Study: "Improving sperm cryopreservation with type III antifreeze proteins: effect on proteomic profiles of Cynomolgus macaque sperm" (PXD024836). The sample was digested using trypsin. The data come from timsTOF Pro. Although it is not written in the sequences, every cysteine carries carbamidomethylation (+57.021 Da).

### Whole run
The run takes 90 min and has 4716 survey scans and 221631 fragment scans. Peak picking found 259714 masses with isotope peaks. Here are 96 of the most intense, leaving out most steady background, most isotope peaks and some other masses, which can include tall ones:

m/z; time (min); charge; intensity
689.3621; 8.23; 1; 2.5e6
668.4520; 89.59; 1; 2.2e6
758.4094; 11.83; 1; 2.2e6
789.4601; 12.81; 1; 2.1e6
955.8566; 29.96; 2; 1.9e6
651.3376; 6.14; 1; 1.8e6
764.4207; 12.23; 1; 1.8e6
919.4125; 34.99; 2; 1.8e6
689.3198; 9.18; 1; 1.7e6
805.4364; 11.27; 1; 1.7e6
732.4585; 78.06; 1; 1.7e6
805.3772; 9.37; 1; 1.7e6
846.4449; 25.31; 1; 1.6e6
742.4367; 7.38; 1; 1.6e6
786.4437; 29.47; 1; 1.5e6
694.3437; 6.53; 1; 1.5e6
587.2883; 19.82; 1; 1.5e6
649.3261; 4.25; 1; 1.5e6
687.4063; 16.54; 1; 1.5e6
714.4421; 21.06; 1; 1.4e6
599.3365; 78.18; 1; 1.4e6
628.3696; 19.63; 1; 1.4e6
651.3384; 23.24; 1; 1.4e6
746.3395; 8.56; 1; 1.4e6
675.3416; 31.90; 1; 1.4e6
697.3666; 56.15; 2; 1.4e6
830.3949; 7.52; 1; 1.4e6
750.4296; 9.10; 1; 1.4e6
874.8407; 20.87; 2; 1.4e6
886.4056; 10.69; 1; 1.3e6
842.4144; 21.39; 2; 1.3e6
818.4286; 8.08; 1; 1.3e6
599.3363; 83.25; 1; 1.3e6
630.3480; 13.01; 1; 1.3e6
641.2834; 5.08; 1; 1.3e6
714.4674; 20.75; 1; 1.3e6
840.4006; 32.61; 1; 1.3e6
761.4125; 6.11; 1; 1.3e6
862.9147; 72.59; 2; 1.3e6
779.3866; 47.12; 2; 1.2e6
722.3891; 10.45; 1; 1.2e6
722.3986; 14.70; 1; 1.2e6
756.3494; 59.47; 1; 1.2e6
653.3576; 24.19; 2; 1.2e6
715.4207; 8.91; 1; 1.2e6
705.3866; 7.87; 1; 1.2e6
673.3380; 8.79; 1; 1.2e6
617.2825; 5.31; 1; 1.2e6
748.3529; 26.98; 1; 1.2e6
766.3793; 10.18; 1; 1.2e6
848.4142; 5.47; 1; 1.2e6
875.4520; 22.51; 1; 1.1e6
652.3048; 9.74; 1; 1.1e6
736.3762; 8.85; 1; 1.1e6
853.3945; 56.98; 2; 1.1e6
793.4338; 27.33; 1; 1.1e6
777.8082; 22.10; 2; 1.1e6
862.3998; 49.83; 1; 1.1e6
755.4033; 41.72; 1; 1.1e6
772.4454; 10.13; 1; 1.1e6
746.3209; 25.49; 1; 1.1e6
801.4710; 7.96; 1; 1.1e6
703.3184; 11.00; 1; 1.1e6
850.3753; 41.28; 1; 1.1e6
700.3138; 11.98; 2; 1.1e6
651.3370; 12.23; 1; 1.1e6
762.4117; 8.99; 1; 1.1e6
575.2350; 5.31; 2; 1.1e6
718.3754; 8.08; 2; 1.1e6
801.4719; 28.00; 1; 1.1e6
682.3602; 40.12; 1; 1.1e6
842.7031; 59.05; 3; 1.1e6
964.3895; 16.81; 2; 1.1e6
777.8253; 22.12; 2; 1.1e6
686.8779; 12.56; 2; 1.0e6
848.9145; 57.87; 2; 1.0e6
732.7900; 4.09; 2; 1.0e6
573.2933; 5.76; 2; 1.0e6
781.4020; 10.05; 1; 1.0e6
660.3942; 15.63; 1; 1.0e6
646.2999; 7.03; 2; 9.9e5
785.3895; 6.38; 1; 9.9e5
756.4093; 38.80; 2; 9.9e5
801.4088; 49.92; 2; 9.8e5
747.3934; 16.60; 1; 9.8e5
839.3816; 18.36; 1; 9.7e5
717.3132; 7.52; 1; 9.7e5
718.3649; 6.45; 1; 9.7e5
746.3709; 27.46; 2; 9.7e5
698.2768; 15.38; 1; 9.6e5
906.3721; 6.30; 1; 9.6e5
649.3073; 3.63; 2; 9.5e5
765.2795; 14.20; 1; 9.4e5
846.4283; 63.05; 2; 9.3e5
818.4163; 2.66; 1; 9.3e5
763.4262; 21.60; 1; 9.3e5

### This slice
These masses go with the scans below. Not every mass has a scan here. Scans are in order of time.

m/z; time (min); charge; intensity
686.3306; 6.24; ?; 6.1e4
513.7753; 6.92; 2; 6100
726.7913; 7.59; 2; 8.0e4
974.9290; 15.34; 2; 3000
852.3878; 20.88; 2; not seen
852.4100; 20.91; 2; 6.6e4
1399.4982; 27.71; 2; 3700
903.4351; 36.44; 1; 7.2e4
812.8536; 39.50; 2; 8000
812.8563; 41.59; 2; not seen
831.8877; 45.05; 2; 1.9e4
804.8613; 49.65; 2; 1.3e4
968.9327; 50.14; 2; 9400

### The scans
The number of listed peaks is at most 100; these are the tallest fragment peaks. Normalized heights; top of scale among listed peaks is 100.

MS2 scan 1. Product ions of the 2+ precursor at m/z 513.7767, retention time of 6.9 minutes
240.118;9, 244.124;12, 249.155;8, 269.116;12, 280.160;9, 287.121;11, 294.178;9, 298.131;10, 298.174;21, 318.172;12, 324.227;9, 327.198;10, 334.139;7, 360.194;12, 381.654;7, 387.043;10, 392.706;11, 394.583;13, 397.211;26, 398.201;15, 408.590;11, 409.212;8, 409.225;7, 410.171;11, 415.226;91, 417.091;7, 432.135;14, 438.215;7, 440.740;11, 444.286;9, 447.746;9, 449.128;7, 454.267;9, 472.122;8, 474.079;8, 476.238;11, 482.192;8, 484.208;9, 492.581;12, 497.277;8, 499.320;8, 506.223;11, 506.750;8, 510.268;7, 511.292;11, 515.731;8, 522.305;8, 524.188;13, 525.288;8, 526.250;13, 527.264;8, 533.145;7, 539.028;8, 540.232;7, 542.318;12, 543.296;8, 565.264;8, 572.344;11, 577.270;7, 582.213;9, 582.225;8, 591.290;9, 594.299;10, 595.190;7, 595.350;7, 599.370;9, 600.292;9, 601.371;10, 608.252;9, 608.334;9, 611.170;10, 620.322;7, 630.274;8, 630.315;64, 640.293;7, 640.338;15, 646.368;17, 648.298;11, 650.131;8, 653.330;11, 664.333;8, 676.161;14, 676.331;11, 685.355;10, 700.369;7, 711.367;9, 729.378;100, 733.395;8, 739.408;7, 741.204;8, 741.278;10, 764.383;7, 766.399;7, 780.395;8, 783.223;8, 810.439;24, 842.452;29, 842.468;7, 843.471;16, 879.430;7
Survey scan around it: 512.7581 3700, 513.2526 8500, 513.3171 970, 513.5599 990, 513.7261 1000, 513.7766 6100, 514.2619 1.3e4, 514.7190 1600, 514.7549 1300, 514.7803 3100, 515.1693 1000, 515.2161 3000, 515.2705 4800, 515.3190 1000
Potential peptides:
1. SPLVSQPGNK (confidence 0.99)
What each peak is: 244.124 = y2-NH3 | 280.160 = b3-H2O | 298.174 = b3 | 318.172 = y3 | 398.201 = y4-NH3 | 415.226 = y4 | 526.250 = y5-NH3 | 543.296 = y5 | 630.315 = y6 | 711.367 = y7-H2O | 729.378 = y7 | 766.399 = b8 | 842.468 = y8

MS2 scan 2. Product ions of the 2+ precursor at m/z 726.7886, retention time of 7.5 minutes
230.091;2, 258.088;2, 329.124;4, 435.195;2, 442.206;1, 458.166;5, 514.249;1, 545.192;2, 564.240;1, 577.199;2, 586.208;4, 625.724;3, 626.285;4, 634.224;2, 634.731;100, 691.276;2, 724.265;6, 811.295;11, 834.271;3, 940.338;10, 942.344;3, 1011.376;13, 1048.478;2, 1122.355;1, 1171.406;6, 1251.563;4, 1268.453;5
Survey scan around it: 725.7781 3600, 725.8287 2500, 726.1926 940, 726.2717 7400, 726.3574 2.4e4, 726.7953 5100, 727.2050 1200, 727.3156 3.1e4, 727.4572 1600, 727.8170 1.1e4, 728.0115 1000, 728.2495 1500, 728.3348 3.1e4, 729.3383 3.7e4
Potential peptides:
1. ALPCAESCECQK (confidence 0.99)
What each peak is: 230.091 = int(PC-CO) | 258.088 = int(PC) | 329.124 = int(PCA) | 435.195 = y3 | 442.206 = b4 | 458.166 = int(PCAE) | 545.192 = int(PCAES) | 564.240 = y4 | 577.199 = y9-H2O 2+ | 586.208 = y9 2+ | 625.724 = y10-H2O 2+ | 634.731 = y10 2+ | 691.276 = y11 2+ | 724.265 = y5 | 811.295 = y6 | 940.338 = y7 | 1011.376 = y8 | 1171.406 = y9 | 1268.453 = y10

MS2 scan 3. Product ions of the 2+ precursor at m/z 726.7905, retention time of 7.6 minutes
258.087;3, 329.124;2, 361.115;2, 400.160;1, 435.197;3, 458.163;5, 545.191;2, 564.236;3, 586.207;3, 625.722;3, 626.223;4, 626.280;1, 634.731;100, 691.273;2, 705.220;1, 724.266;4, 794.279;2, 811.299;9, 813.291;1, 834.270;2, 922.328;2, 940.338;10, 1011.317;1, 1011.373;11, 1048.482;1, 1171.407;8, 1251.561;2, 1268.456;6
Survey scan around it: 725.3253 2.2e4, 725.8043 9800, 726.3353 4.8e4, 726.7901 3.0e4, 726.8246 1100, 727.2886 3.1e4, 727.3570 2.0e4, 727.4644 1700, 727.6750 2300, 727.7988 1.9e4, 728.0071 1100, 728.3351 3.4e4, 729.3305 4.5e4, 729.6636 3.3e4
Same precursor as scan 2 and at about the same time. Shared peaks include scan 2's y6, y7, y8, y9, y9 2+, y10, y10 2+ and y11 2+.
Potential peptides:
1. ALPCAESCECQK (confidence 0.99)
What each peak is: 258.087 = int(PC) | 329.124 = int(PCA) | 361.115 = int(CAE) | 435.197 = y3 | 458.163 = int(PCAE) | 564.236 = y4 | 586.207 = y9 2+ | 625.722 = y10-H2O 2+ | 626.223 = y10-NH3 2+ | 634.731 = y10 2+ | 691.273 = y11 2+ | 705.220 = int(PCAESC) | 724.266 = y5 | 811.299 = y6 | 922.328 = y7-H2O | 940.338 = y7 | 1011.373 = y8 | 1171.407 = y9 | 1268.456 = y10

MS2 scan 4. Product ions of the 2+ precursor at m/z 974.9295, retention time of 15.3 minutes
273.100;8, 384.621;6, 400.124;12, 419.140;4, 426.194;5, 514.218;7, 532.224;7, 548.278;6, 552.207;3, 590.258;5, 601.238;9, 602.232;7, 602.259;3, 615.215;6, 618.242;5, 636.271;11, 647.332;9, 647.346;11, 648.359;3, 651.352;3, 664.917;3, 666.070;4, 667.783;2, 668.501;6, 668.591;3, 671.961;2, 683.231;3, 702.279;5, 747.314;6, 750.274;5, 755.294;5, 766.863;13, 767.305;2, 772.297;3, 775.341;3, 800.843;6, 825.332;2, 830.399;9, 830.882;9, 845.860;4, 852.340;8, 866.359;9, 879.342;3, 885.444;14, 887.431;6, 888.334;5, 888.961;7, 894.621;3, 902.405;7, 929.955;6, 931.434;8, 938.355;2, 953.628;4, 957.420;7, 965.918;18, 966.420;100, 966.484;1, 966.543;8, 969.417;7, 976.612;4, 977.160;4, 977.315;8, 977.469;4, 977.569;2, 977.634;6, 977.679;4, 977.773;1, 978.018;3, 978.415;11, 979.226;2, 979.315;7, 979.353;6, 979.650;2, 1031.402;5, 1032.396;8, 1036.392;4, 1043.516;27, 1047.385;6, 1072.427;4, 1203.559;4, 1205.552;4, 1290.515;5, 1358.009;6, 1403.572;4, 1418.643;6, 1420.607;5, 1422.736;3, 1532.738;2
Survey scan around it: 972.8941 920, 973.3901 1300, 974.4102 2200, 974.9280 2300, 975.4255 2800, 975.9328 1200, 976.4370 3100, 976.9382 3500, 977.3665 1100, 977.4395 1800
Potential peptides:
1. ECQISQCGTHTVCQLK (confidence 0.99)
What each peak is: 400.124 = b3-H2O | 548.278 = y4 | 590.258 = a5 | 601.238 = b10 2+ | 618.242 = b5 | 647.346 = y5 | 772.297 = b13-H2O 2+ | 830.399 = y14 2+ | 885.444 = y7 | 888.334 = b7-H2O | 965.918 = prec-H2O 2+ | 966.420 = prec-NH3 2+ | 1043.516 = y9 | 1047.385 = b9-NH3 | 1203.559 = y10 | 1418.643 = y12

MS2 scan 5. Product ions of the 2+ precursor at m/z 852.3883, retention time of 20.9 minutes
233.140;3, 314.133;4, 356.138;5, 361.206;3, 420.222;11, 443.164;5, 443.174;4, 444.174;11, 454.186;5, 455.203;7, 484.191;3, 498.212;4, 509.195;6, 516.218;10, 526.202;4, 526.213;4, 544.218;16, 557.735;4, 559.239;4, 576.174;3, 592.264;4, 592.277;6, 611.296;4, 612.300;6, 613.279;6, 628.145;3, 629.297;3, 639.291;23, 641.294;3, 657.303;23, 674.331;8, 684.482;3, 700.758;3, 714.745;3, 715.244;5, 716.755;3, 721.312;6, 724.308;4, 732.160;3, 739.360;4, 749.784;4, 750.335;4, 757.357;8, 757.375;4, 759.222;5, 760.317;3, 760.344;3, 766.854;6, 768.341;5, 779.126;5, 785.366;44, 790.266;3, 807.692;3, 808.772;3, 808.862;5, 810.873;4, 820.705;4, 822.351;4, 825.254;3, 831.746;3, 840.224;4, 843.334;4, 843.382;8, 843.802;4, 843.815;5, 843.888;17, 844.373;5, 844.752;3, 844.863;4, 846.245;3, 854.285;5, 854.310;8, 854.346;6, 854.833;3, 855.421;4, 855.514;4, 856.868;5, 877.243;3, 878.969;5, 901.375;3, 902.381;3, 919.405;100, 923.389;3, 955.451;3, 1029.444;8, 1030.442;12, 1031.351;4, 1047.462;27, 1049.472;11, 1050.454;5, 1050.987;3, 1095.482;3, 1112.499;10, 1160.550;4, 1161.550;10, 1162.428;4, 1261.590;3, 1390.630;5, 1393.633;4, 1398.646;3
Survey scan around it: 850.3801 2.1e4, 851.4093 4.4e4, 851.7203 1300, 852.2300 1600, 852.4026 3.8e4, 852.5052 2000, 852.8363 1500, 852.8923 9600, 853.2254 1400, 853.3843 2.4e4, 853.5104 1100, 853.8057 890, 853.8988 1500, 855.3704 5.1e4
Potential peptides:
1. SPEETIQPTEGDICK (confidence 0.99)
What each peak is: 314.133 = b3 | 420.222 = y3 | 443.174 = b4 | 526.213 = b5-H2O | 544.218 = b5 | 592.277 = y5 | 613.279 = int(PTEGDI) | 639.291 = b6-H2O | 657.303 = b6 | 721.312 = y6 | 760.344 = y13 2+ | 768.341 = b7-NH3 | 785.366 = b7 | 808.862 = y14 2+ | 822.351 = y7 | 843.382 = prec-H2O 2+ | 843.888 = prec-NH3 2+ | 902.381 = y8-NH3 | 919.405 = y8 | 1029.444 = y9-H2O | 1030.442 = y9-NH3 | 1047.462 = y9 | 1095.482 = b10-NH3 | 1112.499 = b10 | 1160.550 = y10 | 1261.590 = y11 | 1390.630 = y12

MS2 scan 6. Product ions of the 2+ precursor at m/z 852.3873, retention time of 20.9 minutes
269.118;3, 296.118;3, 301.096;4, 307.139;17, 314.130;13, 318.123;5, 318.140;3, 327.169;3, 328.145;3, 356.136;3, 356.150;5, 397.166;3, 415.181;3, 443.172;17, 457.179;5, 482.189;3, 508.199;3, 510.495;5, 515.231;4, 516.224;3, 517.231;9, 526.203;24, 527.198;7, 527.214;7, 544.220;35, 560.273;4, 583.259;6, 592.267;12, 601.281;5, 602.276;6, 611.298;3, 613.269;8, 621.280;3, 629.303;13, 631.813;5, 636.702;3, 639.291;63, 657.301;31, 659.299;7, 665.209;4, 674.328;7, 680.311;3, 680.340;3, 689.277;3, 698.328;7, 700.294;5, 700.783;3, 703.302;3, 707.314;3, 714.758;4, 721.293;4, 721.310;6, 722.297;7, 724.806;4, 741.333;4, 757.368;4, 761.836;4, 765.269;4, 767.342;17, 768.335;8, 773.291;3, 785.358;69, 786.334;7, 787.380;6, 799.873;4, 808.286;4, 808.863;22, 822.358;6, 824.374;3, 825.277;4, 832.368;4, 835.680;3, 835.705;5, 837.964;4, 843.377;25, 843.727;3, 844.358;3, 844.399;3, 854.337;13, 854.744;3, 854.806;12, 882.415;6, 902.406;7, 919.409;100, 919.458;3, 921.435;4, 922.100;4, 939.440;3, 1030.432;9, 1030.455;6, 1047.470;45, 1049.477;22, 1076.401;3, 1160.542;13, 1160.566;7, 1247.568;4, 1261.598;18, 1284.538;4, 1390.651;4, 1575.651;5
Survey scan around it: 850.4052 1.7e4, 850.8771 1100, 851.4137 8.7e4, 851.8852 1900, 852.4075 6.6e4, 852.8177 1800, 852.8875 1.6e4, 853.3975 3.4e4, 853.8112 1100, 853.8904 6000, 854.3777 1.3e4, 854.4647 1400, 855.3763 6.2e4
Same precursor as scan 5 and at about the same time. Shared peaks include scan 5's y6, y7, y8, y9, y10, y11, y12 and y14 2+.
Potential peptides:
1. SPEETIQPTEGDICK (confidence 0.99)
What each peak is: 296.118 = b3-H2O | 307.139 = y2 | 314.130 = b3 | 328.145 = int(PTE) | 443.172 = b4 | 515.231 = y9-H2O 2+ | 516.224 = a5 | 517.231 = y4-H2O | 526.203 = b5-H2O | 544.220 = b5 | 592.267 = y5 | 629.303 = a6 | 639.291 = b6-H2O | 657.301 = b6 | 698.328 = int(PEETIQ) | 703.302 = y6-H2O | 721.310 = y6 | 757.368 = a7 | 767.342 = b7-H2O | 768.335 = b7-NH3 | 785.358 = b7 | 799.873 = y14-H2O 2+ | 808.863 = y14 2+ | 822.358 = y7 | 843.377 = prec-H2O 2+ | 882.415 = b8 | 919.409 = y8 | 1030.455 = y9-NH3 | 1047.470 = y9 | 1160.566 = y10 | 1261.598 = y11 | 1284.538 = b12 | 1390.651 = y12

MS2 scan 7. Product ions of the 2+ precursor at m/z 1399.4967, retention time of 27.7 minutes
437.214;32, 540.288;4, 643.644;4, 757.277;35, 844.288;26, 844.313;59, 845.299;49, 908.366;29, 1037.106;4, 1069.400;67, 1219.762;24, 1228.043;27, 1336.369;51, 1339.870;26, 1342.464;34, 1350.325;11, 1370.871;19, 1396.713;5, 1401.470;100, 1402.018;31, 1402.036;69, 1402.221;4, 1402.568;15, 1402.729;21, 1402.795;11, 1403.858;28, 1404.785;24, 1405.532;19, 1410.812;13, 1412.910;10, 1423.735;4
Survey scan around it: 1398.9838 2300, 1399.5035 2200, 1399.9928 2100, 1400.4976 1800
Potential peptides:
1. LEGSEMCDCGTEAQCGPASCCDFR with an M+1 precursor (confidence 0.60)
What each peak is: 437.214 = y3 | 757.277 = y5 | 844.313 = y6 | 1069.400 = y9 | 1342.464 = y23 2+

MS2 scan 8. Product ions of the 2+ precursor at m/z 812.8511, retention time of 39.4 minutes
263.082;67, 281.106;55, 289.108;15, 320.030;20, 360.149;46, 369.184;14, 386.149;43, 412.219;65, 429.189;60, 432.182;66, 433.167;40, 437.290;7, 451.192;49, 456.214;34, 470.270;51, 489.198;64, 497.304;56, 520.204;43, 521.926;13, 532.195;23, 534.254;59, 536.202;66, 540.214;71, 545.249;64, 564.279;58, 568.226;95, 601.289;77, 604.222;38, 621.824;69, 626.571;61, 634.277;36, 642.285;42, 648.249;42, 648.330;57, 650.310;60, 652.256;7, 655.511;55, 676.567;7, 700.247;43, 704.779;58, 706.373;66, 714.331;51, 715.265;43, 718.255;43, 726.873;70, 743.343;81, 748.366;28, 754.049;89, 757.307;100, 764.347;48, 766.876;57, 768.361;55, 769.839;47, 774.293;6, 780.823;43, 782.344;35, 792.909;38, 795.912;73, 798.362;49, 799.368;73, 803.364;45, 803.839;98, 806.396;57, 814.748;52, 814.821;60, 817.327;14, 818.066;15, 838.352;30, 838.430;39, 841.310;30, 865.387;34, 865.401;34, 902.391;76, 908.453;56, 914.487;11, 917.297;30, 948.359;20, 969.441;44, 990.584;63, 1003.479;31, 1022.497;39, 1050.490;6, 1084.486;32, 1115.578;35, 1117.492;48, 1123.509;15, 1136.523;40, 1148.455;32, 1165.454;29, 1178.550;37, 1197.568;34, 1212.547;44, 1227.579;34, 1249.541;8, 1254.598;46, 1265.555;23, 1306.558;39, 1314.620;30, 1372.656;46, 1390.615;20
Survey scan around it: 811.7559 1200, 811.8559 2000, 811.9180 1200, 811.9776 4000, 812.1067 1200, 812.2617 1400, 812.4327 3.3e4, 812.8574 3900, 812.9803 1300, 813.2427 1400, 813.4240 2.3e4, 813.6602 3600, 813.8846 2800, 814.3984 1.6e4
Potential peptides:
1. MDLEDNTELIEM[Oxidation]R (confidence 0.90)
What each peak is: 360.149 = b3 | 451.192 = y3 | 489.198 = b4 | 564.279 = y4 | 604.222 = b5 | 700.247 = b6-H2O | 718.255 = b6 | 803.839 = prec-H2O 2+ | 806.396 = y6 | 948.359 = b8 | 1003.479 = y8-H2O | 1136.523 = y9 | 1265.555 = y10

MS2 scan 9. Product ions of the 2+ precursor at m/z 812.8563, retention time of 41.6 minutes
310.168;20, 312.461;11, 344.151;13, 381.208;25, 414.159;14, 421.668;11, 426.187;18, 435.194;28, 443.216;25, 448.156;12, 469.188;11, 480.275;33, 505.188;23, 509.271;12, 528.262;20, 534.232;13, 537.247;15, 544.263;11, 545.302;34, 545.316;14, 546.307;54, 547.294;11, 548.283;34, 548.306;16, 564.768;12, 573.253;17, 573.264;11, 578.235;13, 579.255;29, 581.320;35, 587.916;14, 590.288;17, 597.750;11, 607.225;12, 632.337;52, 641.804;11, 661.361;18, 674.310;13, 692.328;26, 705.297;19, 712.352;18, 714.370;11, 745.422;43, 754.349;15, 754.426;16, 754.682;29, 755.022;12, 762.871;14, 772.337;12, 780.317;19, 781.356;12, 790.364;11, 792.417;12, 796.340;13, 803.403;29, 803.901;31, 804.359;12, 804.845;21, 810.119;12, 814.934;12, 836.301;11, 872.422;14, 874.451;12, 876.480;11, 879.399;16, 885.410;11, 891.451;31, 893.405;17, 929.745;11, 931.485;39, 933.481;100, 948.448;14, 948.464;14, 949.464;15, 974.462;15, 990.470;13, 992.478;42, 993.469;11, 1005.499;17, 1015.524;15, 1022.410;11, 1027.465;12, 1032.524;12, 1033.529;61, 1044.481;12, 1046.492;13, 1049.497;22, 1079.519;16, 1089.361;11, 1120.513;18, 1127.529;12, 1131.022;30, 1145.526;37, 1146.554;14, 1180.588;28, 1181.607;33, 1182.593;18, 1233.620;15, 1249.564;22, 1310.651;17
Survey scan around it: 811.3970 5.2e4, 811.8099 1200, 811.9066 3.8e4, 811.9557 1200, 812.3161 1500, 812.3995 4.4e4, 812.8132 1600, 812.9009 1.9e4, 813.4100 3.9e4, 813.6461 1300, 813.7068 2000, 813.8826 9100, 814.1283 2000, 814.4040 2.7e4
Potential peptides:
1. M[Oxidation]DLEDNTELIEMR (confidence 0.90)
What each peak is: 435.194 = y3 | 505.188 = b4 | 548.283 = y4 | 661.361 = y5 | 804.359 = prec-NH3 2+ | 891.451 = y7 | 1005.499 = y8 | 1120.513 = y9 | 1249.564 = y10
Another precursor seems to contribute: VTNGAFTGEISPGMIK/2 at m/z 811.41, with 443.216 = b5 | 545.302 = y5 | 590.288 = b6 | 632.337 = y6 | 745.422 = y7 | 931.485 = y9 | 1032.524 = y10

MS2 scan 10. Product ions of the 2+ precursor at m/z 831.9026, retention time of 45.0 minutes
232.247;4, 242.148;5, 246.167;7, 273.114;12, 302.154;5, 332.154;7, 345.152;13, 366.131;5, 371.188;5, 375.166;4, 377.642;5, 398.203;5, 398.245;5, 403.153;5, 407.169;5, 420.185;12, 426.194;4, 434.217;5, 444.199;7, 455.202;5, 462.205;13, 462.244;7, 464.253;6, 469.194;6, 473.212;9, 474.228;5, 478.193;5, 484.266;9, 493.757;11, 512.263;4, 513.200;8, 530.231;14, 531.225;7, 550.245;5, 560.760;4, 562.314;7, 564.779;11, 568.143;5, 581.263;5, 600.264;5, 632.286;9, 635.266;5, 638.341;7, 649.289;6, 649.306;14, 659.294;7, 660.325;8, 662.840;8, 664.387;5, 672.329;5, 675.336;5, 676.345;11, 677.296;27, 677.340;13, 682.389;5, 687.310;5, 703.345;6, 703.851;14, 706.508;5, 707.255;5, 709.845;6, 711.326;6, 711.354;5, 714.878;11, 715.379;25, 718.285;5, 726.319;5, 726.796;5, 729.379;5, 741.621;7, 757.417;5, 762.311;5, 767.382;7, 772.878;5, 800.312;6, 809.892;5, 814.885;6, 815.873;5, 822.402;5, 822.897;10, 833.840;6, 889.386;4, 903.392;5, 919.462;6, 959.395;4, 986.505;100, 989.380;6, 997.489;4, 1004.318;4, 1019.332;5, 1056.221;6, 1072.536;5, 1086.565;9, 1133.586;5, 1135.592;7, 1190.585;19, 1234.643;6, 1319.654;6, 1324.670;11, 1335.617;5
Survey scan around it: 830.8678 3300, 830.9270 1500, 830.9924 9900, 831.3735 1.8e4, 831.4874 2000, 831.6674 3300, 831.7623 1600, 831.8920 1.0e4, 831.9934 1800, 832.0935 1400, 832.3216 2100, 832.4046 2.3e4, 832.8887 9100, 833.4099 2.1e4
Potential peptides:
1. AWSQGFPGGVDVSEVK (confidence 0.90)
What each peak is: 273.114 = int(SQG) | 345.152 = b3 | 371.188 = int(GVDV) | 420.185 = int(SQGF) | 426.194 = int(PGGVD) | 455.202 = b4-H2O | 473.212 = b4 | 493.757 = y10 2+ | 513.200 = b5-NH3 | 530.231 = b5 | 649.306 = a6 | 659.294 = b6-H2O | 676.345 = y6 | 677.296 = b6 | 703.345 = y14 2+ | 822.897 = prec-H2O 2+ | 986.505 = y10 | 1190.585 = y12

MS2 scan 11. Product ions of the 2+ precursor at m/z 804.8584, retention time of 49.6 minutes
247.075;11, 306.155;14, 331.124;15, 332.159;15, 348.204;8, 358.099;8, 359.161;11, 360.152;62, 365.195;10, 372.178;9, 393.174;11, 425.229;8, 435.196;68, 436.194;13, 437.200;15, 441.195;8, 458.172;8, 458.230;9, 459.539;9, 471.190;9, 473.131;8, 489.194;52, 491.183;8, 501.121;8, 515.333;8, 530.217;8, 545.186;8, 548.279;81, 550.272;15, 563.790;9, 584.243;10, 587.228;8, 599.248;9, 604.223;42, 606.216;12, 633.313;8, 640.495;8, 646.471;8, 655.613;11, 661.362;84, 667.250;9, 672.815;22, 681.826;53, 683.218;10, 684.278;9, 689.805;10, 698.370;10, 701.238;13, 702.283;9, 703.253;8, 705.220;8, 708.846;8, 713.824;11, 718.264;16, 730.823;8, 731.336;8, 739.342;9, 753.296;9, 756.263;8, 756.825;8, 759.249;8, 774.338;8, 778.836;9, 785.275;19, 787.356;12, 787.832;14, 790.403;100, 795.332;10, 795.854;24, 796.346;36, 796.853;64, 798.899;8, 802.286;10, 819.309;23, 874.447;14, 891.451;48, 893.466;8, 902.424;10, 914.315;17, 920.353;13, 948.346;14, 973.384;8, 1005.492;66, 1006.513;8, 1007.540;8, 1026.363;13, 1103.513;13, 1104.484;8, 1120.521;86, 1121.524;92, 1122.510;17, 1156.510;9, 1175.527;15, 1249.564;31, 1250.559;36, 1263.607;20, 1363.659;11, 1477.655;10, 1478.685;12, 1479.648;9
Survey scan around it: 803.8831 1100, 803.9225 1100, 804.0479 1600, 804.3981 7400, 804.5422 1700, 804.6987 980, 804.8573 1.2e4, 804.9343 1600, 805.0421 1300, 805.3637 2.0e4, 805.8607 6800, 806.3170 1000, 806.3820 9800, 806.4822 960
Relative to scan 8, this peptide measures about 15.99 Da lighter. Shared peaks include that scan's b3, b4, b5, b6 and b8. Shifted by that mass: scan 8's y3 to 435.196, y6 to 790.403, y9 to 1120.521, y10 to 1249.564.
Potential peptides:
1. MDLEDNTELIEMR (confidence 0.99)
What each peak is: 247.075 = b2 | 306.155 = y2 | 331.124 = int(DNT) | 332.159 = a3 | 360.152 = b3 | 435.196 = y3 | 471.190 = b4-H2O | 489.194 = b4 | 548.279 = y4 | 604.223 = b5 | 661.362 = y5 | 672.815 = y11-H2O 2+ | 681.826 = y11 2+ | 701.238 = b6-NH3 | 718.264 = b6 | 730.823 = y12-NH3 2+ | 739.342 = y12 2+ | 790.403 = y6 | 795.854 = prec-H2O 2+ | 796.346 = prec-NH3 2+ | 796.853 = prec-NH3 2+ M+1 | 802.286 = b7-NH3 | 819.309 = b7 | 891.451 = y7 | 920.353 = a8 | 948.346 = b8 | 1005.492 = y8 | 1103.513 = y9-NH3 | 1120.521 = y9 | 1121.524 = y9 M+1 | 1156.510 = b10-H2O | 1249.564 = y10 | 1250.559 = y10 M+1 | 1477.655 = y12

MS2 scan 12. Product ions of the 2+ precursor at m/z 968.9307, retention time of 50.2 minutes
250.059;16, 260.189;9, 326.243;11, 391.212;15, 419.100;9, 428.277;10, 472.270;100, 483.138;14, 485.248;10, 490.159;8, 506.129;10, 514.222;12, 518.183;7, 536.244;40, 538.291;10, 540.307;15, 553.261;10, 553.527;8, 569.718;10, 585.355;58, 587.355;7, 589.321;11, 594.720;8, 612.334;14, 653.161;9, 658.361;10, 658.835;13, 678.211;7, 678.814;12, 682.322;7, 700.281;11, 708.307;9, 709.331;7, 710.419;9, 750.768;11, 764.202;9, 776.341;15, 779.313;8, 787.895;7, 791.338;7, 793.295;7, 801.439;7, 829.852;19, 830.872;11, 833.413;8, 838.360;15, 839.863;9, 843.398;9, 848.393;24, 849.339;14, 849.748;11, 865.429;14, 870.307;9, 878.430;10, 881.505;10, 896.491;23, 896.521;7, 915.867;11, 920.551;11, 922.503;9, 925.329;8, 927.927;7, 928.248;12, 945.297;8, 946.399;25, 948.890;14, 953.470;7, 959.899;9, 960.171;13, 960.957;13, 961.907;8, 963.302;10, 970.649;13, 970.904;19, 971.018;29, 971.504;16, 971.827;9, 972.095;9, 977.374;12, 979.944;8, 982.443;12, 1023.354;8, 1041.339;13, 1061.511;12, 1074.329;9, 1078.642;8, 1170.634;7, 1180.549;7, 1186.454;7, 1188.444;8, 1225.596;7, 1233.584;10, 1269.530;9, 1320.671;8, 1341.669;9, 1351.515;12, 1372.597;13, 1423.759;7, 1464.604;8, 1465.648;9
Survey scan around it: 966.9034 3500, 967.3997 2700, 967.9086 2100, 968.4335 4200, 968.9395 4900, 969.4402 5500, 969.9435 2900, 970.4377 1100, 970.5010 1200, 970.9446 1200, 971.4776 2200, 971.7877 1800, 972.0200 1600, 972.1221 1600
Potential peptides: unknown

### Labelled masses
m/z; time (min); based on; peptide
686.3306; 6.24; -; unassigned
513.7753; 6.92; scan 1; SPLVSQPGNK
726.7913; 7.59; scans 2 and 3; ALPCAESCECQK
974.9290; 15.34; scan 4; ECQISQCGTHTVCQLK
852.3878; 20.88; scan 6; SPEETIQPTEGDICK
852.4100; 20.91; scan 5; SPEETIQPTEGDICK
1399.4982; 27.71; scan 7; LEGSEMCDCGTEAQCGPASCCDFR with an M+1 precursor (uncertain)
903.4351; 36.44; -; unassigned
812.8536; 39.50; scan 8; MDLEDNTELIEM[Oxidation]R
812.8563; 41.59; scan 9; M[Oxidation]DLEDNTELIEMR
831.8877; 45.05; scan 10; AWSQGFPGGVDVSEVK
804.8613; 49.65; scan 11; MDLEDNTELIEMR
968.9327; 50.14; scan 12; unassigned